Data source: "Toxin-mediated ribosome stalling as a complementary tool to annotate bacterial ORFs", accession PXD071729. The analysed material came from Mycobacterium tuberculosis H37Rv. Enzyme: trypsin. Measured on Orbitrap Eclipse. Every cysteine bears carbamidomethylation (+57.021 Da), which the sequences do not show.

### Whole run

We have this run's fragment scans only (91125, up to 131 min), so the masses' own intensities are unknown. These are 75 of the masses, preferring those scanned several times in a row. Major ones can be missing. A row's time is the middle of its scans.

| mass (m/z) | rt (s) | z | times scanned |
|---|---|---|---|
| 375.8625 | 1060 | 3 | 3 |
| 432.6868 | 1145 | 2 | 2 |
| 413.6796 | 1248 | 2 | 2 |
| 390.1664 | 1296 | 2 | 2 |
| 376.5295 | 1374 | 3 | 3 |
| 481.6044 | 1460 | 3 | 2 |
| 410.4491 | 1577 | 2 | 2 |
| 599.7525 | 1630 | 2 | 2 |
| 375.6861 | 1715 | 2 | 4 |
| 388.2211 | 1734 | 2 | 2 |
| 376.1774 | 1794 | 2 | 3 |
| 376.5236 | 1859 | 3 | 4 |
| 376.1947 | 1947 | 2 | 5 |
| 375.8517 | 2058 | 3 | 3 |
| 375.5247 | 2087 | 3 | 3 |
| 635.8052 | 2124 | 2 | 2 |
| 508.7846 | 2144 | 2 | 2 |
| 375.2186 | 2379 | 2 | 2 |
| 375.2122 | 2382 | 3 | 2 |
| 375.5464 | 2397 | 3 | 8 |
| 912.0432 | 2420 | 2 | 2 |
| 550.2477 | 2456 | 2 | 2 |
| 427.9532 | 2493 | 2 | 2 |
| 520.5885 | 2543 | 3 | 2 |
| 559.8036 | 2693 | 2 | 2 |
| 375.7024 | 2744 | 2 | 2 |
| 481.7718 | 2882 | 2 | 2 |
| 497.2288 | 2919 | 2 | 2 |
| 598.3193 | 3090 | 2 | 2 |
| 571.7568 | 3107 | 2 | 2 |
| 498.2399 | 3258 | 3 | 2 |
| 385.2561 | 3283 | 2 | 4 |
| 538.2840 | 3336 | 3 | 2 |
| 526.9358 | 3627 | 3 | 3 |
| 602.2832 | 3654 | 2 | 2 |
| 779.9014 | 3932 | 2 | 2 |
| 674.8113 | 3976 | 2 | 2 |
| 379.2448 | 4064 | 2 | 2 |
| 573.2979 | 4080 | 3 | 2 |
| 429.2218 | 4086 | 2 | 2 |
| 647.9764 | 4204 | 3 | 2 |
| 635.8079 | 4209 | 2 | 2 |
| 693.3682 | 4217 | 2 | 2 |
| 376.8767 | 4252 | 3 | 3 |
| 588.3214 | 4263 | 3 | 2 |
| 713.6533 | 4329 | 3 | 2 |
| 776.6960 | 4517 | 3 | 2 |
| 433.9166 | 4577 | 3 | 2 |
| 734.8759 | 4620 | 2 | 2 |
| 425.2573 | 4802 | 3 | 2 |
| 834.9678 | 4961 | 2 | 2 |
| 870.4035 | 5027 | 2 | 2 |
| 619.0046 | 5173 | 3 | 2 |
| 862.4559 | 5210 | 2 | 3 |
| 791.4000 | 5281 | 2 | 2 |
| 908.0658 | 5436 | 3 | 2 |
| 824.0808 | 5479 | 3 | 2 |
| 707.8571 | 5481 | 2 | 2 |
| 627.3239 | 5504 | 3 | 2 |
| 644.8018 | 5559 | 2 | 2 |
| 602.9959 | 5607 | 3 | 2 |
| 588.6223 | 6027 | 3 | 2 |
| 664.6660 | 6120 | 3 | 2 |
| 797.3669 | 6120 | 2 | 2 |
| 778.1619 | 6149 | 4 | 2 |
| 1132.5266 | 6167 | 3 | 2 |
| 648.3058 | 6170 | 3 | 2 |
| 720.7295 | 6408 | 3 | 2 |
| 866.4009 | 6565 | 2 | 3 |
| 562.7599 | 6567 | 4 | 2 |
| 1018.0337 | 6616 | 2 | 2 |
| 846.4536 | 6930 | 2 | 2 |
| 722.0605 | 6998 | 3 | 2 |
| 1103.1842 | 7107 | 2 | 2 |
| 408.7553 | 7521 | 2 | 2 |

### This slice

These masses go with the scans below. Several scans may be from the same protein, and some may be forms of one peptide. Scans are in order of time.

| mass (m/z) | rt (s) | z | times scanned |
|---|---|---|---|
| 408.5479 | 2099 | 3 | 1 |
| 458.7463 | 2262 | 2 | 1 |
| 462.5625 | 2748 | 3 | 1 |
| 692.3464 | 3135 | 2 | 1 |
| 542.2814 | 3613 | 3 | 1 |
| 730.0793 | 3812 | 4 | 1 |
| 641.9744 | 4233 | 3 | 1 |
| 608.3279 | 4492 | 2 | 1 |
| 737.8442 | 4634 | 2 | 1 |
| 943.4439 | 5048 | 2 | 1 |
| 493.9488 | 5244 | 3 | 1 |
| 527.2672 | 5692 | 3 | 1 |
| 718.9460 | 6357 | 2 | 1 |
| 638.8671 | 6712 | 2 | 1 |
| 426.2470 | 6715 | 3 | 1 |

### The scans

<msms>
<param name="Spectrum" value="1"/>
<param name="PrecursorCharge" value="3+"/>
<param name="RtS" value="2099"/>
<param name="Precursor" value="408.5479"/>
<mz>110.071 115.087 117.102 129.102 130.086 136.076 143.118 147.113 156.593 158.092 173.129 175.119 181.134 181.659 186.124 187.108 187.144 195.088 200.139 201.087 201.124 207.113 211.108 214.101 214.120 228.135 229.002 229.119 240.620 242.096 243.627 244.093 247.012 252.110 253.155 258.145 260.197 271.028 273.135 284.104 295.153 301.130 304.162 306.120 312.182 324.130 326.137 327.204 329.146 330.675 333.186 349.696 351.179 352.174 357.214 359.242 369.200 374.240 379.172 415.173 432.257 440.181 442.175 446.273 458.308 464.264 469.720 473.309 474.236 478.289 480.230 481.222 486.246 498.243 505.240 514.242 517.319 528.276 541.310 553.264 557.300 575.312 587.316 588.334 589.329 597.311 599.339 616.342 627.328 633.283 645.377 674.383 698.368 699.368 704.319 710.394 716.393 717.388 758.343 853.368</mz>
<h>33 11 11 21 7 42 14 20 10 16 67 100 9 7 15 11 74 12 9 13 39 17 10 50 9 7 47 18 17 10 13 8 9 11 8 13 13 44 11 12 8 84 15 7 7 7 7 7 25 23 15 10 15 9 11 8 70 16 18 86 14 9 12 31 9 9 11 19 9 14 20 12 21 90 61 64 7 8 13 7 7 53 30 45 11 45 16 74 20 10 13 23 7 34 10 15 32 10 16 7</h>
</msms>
Possible identities:
  YHNVLVEGHR - secure
Protein: Probable succinate dehydrogenase [iron-sulfur subunit] (Succinic dehydrogenase) (Rv0248c, O53670)
Fragment ions:
ion	m/z
H immonium	110.071
Y immonium	136.076
y2(2+)	156.593
y1-NH3	158.092
y1	175.119
y4-H2O(2+)	240.620
a2	273.135
y2-NH3	295.153
b2	301.130
int. EGH-H2O	306.120
y2	312.182
int. EGH	324.130
int. NVL	327.204
int. HNV	351.179
y3-NH3	352.174
y3	369.200
b3	415.173
int. HNVL	464.264
y4-H2O	480.230
a4	486.246
y4	498.243
b4	514.242
y5	597.311
b5	627.328
y6	710.394
Likely co-fragmented peptide: AAVESAIR, charge 2, m/z 408.73; its peaks: y3 359.242, y4 446.273, y5 575.312, y6 674.383

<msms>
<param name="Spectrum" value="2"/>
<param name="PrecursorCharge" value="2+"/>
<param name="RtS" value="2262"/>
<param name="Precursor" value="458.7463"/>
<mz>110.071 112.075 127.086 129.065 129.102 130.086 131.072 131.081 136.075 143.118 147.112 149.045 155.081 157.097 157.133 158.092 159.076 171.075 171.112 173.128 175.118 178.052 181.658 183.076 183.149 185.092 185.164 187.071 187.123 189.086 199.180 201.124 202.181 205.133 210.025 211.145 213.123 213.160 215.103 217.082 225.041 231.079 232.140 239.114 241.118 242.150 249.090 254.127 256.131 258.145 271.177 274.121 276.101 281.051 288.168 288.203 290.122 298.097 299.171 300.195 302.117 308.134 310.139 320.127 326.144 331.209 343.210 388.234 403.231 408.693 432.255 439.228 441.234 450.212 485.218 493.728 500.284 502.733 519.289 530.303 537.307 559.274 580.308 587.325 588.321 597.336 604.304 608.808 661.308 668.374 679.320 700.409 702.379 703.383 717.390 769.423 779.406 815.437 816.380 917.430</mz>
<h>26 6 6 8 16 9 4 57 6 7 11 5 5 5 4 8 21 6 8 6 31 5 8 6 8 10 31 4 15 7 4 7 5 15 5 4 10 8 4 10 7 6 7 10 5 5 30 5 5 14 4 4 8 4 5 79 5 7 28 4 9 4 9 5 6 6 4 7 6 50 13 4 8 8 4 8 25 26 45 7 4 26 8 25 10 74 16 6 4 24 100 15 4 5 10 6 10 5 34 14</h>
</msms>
Possible identities:
  TDLGGQGIR - probable
Protein: Possible electron transfer protein FdxB (fdxB, P71846)
Fragment ions:
ion	m/z
y1-NH3	158.092
y1	175.118
a2	189.086
b2	217.082
y2-NH3	271.177
y2	288.203
y5	530.303
y6	587.325
y7	700.409
y8	815.437
Likely co-fragmented peptide: SAVLSTHCSTVGR, charge 3, m/z 458.90; its peaks: b2 159.076, y2 232.140, b3 258.145, y3 331.209, y4 432.255, y5 519.289, y6 679.320, y7 816.380, y8 917.430

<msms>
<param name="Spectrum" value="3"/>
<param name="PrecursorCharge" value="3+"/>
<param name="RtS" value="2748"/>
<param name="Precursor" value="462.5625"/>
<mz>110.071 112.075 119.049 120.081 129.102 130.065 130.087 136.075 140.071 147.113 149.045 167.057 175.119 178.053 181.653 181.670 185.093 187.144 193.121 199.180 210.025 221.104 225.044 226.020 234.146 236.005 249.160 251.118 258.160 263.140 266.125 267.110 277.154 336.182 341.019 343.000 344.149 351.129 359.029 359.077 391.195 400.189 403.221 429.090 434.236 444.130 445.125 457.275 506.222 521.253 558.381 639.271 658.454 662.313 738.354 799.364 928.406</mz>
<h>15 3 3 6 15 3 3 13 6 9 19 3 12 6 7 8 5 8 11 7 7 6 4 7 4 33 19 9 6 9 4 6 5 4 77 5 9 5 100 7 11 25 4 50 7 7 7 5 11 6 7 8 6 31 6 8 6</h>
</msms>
Possible identities:
  ETLIEHGVDSER selected as M+1 - secure
Protein: Possible electron transfer protein FdxB (fdxB, P71846)
Fragment ions:
ion	m/z
H immonium	110.071
y1	175.119
y3	391.195
y7(2+)	400.189
y4	506.222
y9(2+)	521.253
y6	662.313
y8	928.406

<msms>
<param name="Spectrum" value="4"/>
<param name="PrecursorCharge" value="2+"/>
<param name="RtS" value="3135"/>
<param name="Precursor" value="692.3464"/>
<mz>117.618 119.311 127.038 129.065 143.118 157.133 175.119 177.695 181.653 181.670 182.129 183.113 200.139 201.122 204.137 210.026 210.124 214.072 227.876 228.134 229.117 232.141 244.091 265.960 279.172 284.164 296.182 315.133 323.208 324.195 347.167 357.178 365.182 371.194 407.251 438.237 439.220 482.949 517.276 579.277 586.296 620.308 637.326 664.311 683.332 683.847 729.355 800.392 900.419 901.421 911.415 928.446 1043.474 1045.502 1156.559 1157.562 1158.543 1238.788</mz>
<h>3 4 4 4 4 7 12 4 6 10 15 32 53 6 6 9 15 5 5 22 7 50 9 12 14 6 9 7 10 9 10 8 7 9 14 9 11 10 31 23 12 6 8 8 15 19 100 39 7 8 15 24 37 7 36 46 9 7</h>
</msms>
Possible identities:
  QVLDQAPDAVDGR - secure
Protein: Glutamyl-tRNA(Gln) amidotransferase subunit C (gatC, P9WN59)
Fragment ions:
ion	m/z
y1	175.119
a2	200.139
int. LD-CO	201.122
b2-H2O	210.124
b2	228.134
int. LD	229.117
y2	232.141
int. DQ	244.091
b3-H2O	323.208
b3-NH3	324.195
y3	347.167
int. LDQ	357.178
y7(2+)	365.182
b4-H2O	438.237
b4-NH3	439.220
y5	517.276
b6-H2O	637.326
precursor-H2O(2+)	683.332
y7	729.355
y8	800.392
y9-NH3	911.415
y9	928.446
y10	1043.474
y11	1156.559
y11 iso1	1157.562

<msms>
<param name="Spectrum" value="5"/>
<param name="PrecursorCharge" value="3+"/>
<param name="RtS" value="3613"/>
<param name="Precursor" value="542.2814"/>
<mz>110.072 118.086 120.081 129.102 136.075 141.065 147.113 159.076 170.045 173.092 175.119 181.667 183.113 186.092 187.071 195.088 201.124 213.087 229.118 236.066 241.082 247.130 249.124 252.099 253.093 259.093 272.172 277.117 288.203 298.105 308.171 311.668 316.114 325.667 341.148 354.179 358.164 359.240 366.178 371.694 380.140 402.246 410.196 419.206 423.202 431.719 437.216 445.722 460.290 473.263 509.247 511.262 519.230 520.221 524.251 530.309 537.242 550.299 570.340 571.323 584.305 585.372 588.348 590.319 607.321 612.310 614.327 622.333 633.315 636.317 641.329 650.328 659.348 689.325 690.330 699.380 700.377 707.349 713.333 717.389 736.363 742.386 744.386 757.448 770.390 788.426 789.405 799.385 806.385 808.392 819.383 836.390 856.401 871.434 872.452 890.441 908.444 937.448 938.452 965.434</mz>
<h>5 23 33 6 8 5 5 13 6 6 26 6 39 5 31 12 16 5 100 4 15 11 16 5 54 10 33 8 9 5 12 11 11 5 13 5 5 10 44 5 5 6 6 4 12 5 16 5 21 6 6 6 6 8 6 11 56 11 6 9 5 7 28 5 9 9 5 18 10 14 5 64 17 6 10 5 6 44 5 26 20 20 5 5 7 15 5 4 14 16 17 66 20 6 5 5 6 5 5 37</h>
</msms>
Possible identities:
  GHIELGETAEQTAIR - secure
Protein: Putative mutator protein MutT4 (mutT4, P9WIX7)
Fragment ions:
ion	m/z
H immonium	110.072
y1	175.119
b2	195.088
y2	288.203
b3	308.171
y3	359.240
b8(2+)	419.206
b4	437.216
b9-H2O(2+)	445.722
y4	460.290
b5	550.299
y5-H2O	570.340
y5-NH3	571.323
y5	588.348
b6	607.321
y12-H2O(2+)	650.328
y6-H2O	699.380
y6	717.389
b7	736.363
y7	788.426
y8-NH3	872.452
b9-H2O	890.441
b9	908.444
Likely co-fragmented peptide: DHIGNIGEEV, charge 2, m/z 541.76; its peaks: y1 118.086, y2 247.130, b2 253.093, b3 366.178, b4 423.202, b5 537.242, b7 707.349, b8 836.390, b9 965.434

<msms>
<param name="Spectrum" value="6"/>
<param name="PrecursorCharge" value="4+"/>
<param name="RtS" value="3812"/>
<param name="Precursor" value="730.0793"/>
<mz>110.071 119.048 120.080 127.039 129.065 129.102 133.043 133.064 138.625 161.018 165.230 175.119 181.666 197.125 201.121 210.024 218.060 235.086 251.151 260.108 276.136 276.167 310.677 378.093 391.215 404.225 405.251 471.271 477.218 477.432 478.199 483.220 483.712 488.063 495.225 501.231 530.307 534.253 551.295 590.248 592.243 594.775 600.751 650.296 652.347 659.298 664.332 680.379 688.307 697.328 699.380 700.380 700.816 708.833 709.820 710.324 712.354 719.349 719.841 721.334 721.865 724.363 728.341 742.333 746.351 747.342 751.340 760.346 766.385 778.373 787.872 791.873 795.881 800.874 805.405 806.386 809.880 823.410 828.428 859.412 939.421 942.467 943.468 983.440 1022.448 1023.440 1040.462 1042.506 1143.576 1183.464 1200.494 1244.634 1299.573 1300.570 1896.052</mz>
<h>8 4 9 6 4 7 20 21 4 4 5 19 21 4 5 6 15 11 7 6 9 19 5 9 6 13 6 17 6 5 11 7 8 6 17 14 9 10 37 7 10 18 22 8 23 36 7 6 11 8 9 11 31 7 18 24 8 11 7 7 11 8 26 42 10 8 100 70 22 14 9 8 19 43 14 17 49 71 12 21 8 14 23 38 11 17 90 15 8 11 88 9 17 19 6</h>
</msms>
Possible identities:
  M[+15.9949]KSDIHPAYEETTVVCGCGNTFQTR - secure
Protein: Large ribosomal subunit protein bL31 (rpmE, P9WHA1)
Fragment ions:
ion	m/z
H immonium	110.071
F immonium	120.080
C(cam) immonium	133.043
y1	175.119
int. CG	218.060
int. IH	251.151
int. VC	260.108
b2	276.136
y2	276.167
int. CGC	378.093
y3	404.225
b4	478.199
y8-H2O(2+)	483.220
y8-NH3(2+)	483.712
y4	551.295
int. PAYEE	590.248
y10-NH3(2+)	592.243
b10(2+)	594.775
y10(2+)	600.751
b11-H2O(2+)	650.296
y5	652.347
b11(2+)	659.298
b12-H2O(2+)	700.816
b12(2+)	709.820
b6-H2O	710.324
b6	728.341
b13-H2O(2+)	751.340
b13(2+)	760.346
y6	766.385
y14-H2O(2+)	791.873
y14(2+)	800.874
y7-H2O	805.405
y7-NH3	806.386
b14(2+)	809.880
y7	823.410
b15(2+)	859.412
b16(2+)	939.421
y8	983.440
y9-H2O	1022.448
y9-NH3	1023.440
y9	1040.462
y10-NH3	1183.464
y10	1200.494
y11	1299.573
b11-NH3	1300.570

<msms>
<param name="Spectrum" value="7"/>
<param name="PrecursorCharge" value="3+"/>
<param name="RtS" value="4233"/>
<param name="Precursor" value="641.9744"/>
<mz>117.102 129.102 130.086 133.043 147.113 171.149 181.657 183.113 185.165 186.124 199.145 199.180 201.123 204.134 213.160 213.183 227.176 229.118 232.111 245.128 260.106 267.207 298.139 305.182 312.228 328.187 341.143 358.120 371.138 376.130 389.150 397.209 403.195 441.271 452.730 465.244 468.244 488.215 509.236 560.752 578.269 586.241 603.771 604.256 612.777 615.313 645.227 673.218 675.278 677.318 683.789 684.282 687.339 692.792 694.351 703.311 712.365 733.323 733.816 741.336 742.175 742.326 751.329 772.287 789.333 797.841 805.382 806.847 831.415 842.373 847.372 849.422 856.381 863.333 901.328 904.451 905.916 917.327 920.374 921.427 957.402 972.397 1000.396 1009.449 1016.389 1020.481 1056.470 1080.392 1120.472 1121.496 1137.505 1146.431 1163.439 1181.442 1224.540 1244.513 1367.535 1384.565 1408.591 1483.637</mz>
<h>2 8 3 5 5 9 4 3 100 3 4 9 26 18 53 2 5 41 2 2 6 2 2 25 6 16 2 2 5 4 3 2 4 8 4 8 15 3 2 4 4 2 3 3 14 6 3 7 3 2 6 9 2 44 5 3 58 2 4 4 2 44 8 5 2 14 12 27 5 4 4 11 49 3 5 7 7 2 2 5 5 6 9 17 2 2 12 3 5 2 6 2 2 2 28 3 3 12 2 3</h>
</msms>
Possible identities:
  IVVEVCSQCHPFYTGK - secure
Protein: Large ribosomal subunit protein bL31 (rpmE, P9WHA1)
Fragment ions:
ion	m/z
y1-H2O	129.102
y1-NH3	130.086
C(cam) immonium	133.043
y1	147.113
int. VV-CO	171.149
a2	185.165
y2-H2O	186.124
int. VV	199.145
int. VE-CO	201.123
y2	204.134
b2	213.160
int. VE	229.118
int. VC-CO	232.111
int. PF	245.128
int. VC	260.106
y3	305.182
b3	312.228
int. VVE	328.187
int. CSQ-H2O	358.120
int. EVC-H2O	371.138
int. CSQ	376.130
int. EVC	389.150
b4	441.271
y4	468.244
int. VEVC	488.215
int. PFYT	509.236
y9-NH3(2+)	560.752
y10-H2O(2+)	603.771
y10(2+)	612.777
y5	615.313
y11-H2O(2+)	683.789
y11-NH3(2+)	684.282
y11(2+)	692.792
y6-H2O	694.351
y6	712.365
y12-H2O(2+)	733.323
y12-NH3(2+)	733.816
y12(2+)	742.326
y13-H2O(2+)	797.841
y13(2+)	806.847
y7-H2O	831.415
y14-H2O(2+)	847.372
y7	849.422
y14(2+)	856.381
y15(2+)	905.916
y8	1009.449
y9	1137.505
y10	1224.540
y11	1384.565
y12	1483.637
Likely co-fragmented peptide: HVEVPDQVVAVGDDAM[+15.9949]VK, charge 3, m/z 641.99; its peaks: b4 465.244, y7 751.329, b7 805.382, b8 904.451

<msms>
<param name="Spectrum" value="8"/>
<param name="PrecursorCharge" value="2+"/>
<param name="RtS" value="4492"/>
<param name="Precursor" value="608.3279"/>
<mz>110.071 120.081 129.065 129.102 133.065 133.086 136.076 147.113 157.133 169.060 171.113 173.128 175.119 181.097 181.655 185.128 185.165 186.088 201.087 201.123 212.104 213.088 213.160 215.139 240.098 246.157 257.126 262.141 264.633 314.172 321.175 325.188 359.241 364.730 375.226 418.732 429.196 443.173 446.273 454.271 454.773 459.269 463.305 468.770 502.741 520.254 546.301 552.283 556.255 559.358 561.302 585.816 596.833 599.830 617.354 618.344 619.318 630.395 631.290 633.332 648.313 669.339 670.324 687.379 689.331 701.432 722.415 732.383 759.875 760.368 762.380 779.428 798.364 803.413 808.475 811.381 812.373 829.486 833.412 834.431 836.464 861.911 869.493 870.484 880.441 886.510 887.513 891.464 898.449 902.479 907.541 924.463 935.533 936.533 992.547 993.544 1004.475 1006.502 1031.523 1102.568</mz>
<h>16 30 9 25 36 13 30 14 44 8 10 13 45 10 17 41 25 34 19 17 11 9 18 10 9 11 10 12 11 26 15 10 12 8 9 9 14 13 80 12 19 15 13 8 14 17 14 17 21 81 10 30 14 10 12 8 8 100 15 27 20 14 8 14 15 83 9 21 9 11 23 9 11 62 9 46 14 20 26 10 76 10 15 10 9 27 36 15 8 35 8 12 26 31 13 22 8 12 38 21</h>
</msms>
Possible identities:
  LAEVADELIDK - secure
Protein: Putative mutator protein MutT4 (mutT4, P9WIX7)
Fragment ions:
ion	m/z
y1-H2O	129.102
y1	147.113
a2	157.133
b2	185.128
y2	262.141
b3	314.172
y3	375.226
y5	617.354
y6	732.383
y7	803.413
y8	902.479
y9	1031.523
y10	1102.568
Likely co-fragmented peptide: VLIHSATGGVGQAAISIAR, charge 3, m/z 607.68; its peaks: y1 175.119, b2 213.160, y2 246.157, y3 359.241, y4 446.273, b4 463.305, y5 559.358, y6 630.395, y7 701.432, y8 829.486, b9 836.464, y9 886.510, b10 935.533

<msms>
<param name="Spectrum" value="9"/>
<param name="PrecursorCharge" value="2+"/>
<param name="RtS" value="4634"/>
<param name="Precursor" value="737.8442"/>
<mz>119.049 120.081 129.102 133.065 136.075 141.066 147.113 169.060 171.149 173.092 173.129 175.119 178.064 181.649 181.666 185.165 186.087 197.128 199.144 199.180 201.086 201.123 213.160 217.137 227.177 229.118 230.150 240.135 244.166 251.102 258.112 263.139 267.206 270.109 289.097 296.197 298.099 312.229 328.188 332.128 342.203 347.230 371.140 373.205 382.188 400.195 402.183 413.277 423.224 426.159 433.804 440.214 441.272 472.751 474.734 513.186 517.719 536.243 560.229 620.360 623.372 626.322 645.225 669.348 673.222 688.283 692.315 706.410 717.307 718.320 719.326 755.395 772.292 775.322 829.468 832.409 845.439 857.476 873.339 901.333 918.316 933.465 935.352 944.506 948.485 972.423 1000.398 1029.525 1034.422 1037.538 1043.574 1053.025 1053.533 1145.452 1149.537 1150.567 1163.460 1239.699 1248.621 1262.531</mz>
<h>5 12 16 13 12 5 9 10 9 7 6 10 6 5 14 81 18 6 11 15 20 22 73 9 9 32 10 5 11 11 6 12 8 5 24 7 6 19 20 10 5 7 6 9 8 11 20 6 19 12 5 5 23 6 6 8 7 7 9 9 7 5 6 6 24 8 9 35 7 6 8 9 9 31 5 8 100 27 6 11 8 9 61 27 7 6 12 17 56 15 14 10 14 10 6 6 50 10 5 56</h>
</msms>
Relative to scan 7, the neutral mass is about 449.23 Da lighter. Shared peaks include that scan's b2, b3 and b4. Moved by the same mass: scan 7's y6 to 263.139 (y2 here), y7 to 400.195 (y3 here), y8 to 560.229 (y4 here), y9 to 688.283 (y5 here), y10 to 775.322 (y6 here).
Possible identities:
  IVVEVCSQCHPF - secure
Protein: Large ribosomal subunit protein bL31 (rpmE, P9WHA1)
Fragment ions:
ion	m/z
F immonium	120.081
a2	185.165
b2	213.160
y2	263.139
b3	312.229
int. VVE	328.188
y3-H2O	382.188
y3	400.195
a4	413.277
int. QCH	426.159
b4	441.272
int. SQCH	513.186
y8(2+)	517.719
y4	560.229
y5	688.283
y6	775.322
y7-NH3	918.316
y7	935.352
y8	1034.422
y9-H2O	1145.452
y9	1163.460
y10	1262.531

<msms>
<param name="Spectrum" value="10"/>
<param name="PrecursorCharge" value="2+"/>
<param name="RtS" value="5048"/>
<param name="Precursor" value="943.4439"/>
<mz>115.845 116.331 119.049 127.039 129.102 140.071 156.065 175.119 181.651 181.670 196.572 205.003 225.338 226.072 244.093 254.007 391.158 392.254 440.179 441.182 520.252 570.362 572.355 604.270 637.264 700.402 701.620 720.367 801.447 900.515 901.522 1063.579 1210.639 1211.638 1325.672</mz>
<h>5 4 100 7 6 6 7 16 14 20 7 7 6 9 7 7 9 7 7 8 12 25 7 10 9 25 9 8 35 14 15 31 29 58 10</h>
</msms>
Possible identities:
  DGAFVNLDPASM[+15.9949]FTLDR selected as M+1 - favoured
Protein: Uncharacterized protein Rv0906 (Rv0906, P9WKP3), if the peptide is right
Fragment ions:
ion	m/z
y1	175.119
b3	244.093
b4	391.158
b6	604.270

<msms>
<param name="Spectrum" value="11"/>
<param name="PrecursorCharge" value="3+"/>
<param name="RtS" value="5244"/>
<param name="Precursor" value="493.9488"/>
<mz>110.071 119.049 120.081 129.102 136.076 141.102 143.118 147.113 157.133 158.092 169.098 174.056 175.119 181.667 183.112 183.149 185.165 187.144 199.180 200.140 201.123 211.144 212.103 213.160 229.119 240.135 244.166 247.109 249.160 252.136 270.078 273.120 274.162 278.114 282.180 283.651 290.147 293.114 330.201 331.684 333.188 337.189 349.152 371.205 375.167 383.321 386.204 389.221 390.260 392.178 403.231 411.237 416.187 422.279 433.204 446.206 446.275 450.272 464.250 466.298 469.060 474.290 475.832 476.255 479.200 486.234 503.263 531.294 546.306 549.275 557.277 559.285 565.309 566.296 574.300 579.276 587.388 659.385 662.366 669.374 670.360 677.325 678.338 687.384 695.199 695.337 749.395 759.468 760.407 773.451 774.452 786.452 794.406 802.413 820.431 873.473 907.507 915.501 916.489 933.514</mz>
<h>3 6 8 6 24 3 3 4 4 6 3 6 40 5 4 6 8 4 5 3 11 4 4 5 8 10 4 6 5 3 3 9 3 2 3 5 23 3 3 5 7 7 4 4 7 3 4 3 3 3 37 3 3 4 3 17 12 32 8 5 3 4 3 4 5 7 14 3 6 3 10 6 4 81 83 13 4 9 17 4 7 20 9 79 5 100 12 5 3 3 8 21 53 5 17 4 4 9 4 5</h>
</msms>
Possible identities:
  PAAPIPLASPNIYR - secure
Protein: Uncharacterized protein Rv0906 (Rv0906, P9WKP3)
Fragment ions:
ion	m/z
Y immonium	136.076
a2	141.102
y1-NH3	158.092
b2	169.098
y1	175.119
b3	240.135
y5(2+)	331.684
b4	337.189
a5	422.279
b5	450.272
y4	565.309
y5	662.366
y6	749.395
y7-H2O	802.413
y7	820.431
y8-H2O	915.501
y8-NH3	916.489
y8	933.514

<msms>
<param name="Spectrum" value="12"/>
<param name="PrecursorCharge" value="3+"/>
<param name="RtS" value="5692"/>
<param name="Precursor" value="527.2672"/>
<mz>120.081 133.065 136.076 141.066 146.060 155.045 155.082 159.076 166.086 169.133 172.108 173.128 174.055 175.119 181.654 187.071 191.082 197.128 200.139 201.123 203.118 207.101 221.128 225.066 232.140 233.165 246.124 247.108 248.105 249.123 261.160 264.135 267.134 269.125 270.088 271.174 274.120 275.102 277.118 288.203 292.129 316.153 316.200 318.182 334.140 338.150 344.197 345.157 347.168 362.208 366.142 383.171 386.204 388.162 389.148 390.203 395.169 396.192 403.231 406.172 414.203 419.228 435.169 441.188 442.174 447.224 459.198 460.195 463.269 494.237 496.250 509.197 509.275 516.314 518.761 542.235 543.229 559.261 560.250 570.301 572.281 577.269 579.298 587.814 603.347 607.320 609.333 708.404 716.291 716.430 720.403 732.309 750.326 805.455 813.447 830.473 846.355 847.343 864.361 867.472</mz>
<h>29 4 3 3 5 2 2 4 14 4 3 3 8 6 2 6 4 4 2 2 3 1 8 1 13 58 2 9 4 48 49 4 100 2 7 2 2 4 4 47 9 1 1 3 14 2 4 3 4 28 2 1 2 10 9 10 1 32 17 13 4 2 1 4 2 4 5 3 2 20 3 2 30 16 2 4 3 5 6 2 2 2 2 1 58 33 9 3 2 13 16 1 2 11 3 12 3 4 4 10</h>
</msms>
Possible identities:
  QYNPGW[+3.9949]NLSIDLR - probable
Protein: Probable succinate dehydrogenase [iron-sulfur subunit] (Succinic dehydrogenase) (Rv0248c, O53670)
Fragment ions:
ion	m/z
Y immonium	136.076
y1	175.119
a2	264.135
int. NPG	269.125
y2-NH3	271.174
b2-H2O	274.120
b2-NH3	275.102
y2	288.203
b2	292.129
int. SID	316.153
int. PGW[+3.9949]	345.157
y3-NH3	386.204
b3-H2O	388.162
b3-NH3	389.148
y3	403.231
b3	406.172
int. NPGW[+3.9949]	459.198
y4	516.314
b5-H2O	542.235
b5	560.250
int. PGW[+3.9949]NL	572.281
y10-NH3(2+)	579.298
y10(2+)	587.814
y5	603.347
y6	716.430
b6-H2O	732.309
b6	750.326
y7-NH3	813.447
y7	830.473
b7-H2O	846.355
b7-NH3	847.343
b7	864.361

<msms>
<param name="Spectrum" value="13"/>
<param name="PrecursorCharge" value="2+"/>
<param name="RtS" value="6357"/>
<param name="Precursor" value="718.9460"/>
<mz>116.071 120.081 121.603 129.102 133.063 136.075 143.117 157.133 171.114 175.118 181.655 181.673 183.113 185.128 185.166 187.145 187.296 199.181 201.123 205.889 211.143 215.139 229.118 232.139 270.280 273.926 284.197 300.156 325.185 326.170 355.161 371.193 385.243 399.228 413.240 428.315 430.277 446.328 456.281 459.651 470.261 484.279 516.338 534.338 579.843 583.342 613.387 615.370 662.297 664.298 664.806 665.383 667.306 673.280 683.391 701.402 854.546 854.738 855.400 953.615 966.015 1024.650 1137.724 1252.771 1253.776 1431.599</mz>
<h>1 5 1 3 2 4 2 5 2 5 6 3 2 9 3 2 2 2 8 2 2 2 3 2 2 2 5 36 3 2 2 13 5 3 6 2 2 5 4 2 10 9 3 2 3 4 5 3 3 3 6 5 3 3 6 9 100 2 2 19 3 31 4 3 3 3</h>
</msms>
Possible identities:
  LADIAVPTLLVVGR - secure
Protein: Proline iminopeptidase (pip, I6Y8X0)
Fragment ions:
ion	m/z
int. AV-CO	143.117
a2	157.133
int. AV	171.114
y1	175.118
b2	185.128
int. TL-CO	187.145
int. DI-CO	201.123
int. TL	215.139
int. DI	229.118
y2	232.139
int. IAV	284.197
b3	300.156
int. ADIA	371.193
a4	385.243
b4	413.240
y4	430.277
a5	456.281
b5	484.279
b6	583.342
y8	854.546
y9	953.615
y10	1024.650
y11	1137.724
y12	1252.771
y12 iso1	1253.776

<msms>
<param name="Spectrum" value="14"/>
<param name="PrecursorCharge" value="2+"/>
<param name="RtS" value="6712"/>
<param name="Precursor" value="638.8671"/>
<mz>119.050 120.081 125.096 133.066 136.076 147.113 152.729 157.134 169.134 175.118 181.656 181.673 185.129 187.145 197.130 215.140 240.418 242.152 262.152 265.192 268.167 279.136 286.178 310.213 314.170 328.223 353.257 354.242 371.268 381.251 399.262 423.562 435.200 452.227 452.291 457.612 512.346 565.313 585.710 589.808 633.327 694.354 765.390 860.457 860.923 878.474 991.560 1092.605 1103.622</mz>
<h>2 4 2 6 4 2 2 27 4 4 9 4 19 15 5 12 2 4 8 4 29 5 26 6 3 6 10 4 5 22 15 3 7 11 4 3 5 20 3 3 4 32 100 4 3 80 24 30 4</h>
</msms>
Possible identities:
  ALTLLAELW[+3.9949]SR - probable
Protein: Probable succinate dehydrogenase [iron-sulfur subunit] (Succinic dehydrogenase) (Rv0248c, O53670)
Fragment ions:
ion	m/z
a2	157.134
y1	175.118
b2	185.129
int. LT-CO	187.145
int. LT-H2O	197.130
int. LT	215.140
y2	262.152
b3-H2O	268.167
b3	286.178
int. LTL-H2O	310.213
int. LAE	314.170
int. LTL	328.223
a4	371.268
b4-H2O	381.251
b4	399.262
y3-NH3	435.200
y3	452.227
b5	512.346
y4	565.313
y5	694.354
y6	765.390
y7-H2O	860.457
y7	878.474
y8	991.560
y9	1092.605

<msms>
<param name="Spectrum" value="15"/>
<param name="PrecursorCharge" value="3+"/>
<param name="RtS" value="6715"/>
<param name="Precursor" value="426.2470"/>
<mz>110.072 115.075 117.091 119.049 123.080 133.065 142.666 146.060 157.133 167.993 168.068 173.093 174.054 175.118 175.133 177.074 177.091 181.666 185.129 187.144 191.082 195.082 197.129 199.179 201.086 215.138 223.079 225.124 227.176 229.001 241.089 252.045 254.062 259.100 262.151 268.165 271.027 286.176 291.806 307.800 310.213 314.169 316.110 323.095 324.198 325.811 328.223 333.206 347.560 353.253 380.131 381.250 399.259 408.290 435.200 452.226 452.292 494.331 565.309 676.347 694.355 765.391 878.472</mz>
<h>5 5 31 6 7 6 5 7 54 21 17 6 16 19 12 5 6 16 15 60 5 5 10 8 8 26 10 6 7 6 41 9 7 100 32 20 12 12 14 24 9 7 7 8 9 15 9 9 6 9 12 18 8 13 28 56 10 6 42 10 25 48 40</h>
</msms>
The same neutral mass as scan 14, at another charge and at about the same time. Shared peaks include scan 14's b4, y1, y2, y3, y4, y5, y6 and y7.
Possible identities:
  ALTLLAELW[+3.9949]SR - probable
Protein: Probable succinate dehydrogenase [iron-sulfur subunit] (Succinic dehydrogenase) (Rv0248c, O53670)
Fragment ions:
ion	m/z
a2	157.133
int. AE-CO	173.093
y1	175.118
b2	185.129
int. LT-CO	187.144
int. LT-H2O	197.129
int. LL-CO	199.179
int. AE	201.086
int. LT	215.138
int. LL	227.176
y2	262.151
b3-H2O	268.165
b3	286.176
int. LTL-H2O	310.213
int. LAE	314.169
int. LTL	328.223
b4-H2O	381.250
b4	399.259
y3-NH3	435.200
y3	452.226
b5-H2O	494.331
y4	565.309
y5-H2O	676.347
y5	694.355
y6	765.391
y7	878.472

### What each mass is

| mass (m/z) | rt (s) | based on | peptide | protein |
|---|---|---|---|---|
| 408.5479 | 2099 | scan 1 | YHNVLVEGHR | Probable succinate dehydrogenase [iron-sulfur subunit] (Succinic dehydrogenase) (O53670) |
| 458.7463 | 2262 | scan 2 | TDLGGQGIR | fdxB |
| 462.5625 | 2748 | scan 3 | ETLIEHGVDSER selected as M+1 | fdxB |
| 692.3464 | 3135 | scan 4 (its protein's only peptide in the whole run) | QVLDQAPDAVDGR | gatC (rests on one peptide) |
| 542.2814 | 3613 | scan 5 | GHIELGETAEQTAIR | mutT4 |
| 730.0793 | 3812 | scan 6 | M[+15.9949]KSDIHPAYEETTVVCGCGNTFQTR | rpmE |
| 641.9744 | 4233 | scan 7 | IVVEVCSQCHPFYTGK | rpmE |
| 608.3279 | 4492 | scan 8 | LAEVADELIDK | mutT4 |
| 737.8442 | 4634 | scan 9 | IVVEVCSQCHPF | rpmE |
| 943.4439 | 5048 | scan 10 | DGAFVNLDPASM[+15.9949]FTLDR selected as M+1 (uncertain) | Rv0906, if the peptide is right |
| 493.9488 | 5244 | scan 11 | PAAPIPLASPNIYR | Rv0906 |
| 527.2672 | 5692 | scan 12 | QYNPGW[+3.9949]NLSIDLR | Probable succinate dehydrogenase [iron-sulfur subunit] (Succinic dehydrogenase) (O53670) |
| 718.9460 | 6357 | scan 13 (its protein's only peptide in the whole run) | LADIAVPTLLVVGR | pip (rests on one peptide) |
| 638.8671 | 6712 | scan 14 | ALTLLAELW[+3.9949]SR | Probable succinate dehydrogenase [iron-sulfur subunit] (Succinic dehydrogenase) (O53670) |
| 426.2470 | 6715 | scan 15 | ALTLLAELW[+3.9949]SR | Probable succinate dehydrogenase [iron-sulfur subunit] (Succinic dehydrogenase) (O53670) |

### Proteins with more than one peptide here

- Scans 1, 12, 14 and 15: 3 peptides of Probable succinate dehydrogenase [iron-sulfur subunit] (Succinic dehydrogenase) (Rv0248c, O53670). These scans cover residues 511-544 of its 646 residues.
- Scans 2 and 3: 2 peptides of Possible electron transfer protein FdxB (fdxB, P71846). These scans cover residues 382-390 and 563-574 of its 685 residues.
- Scans 5 and 8: 2 peptides of Putative mutator protein MutT4 (mutT4, P9WIX7). These scans cover residues 103-117 and 193-203 of its 248 residues.
- Scans 6, 7 and 9: 3 peptides of Large ribosomal subunit protein bL31 (rpmE, P9WHA1). These scans cover residues 1-25 and 33-48 of its 80 residues.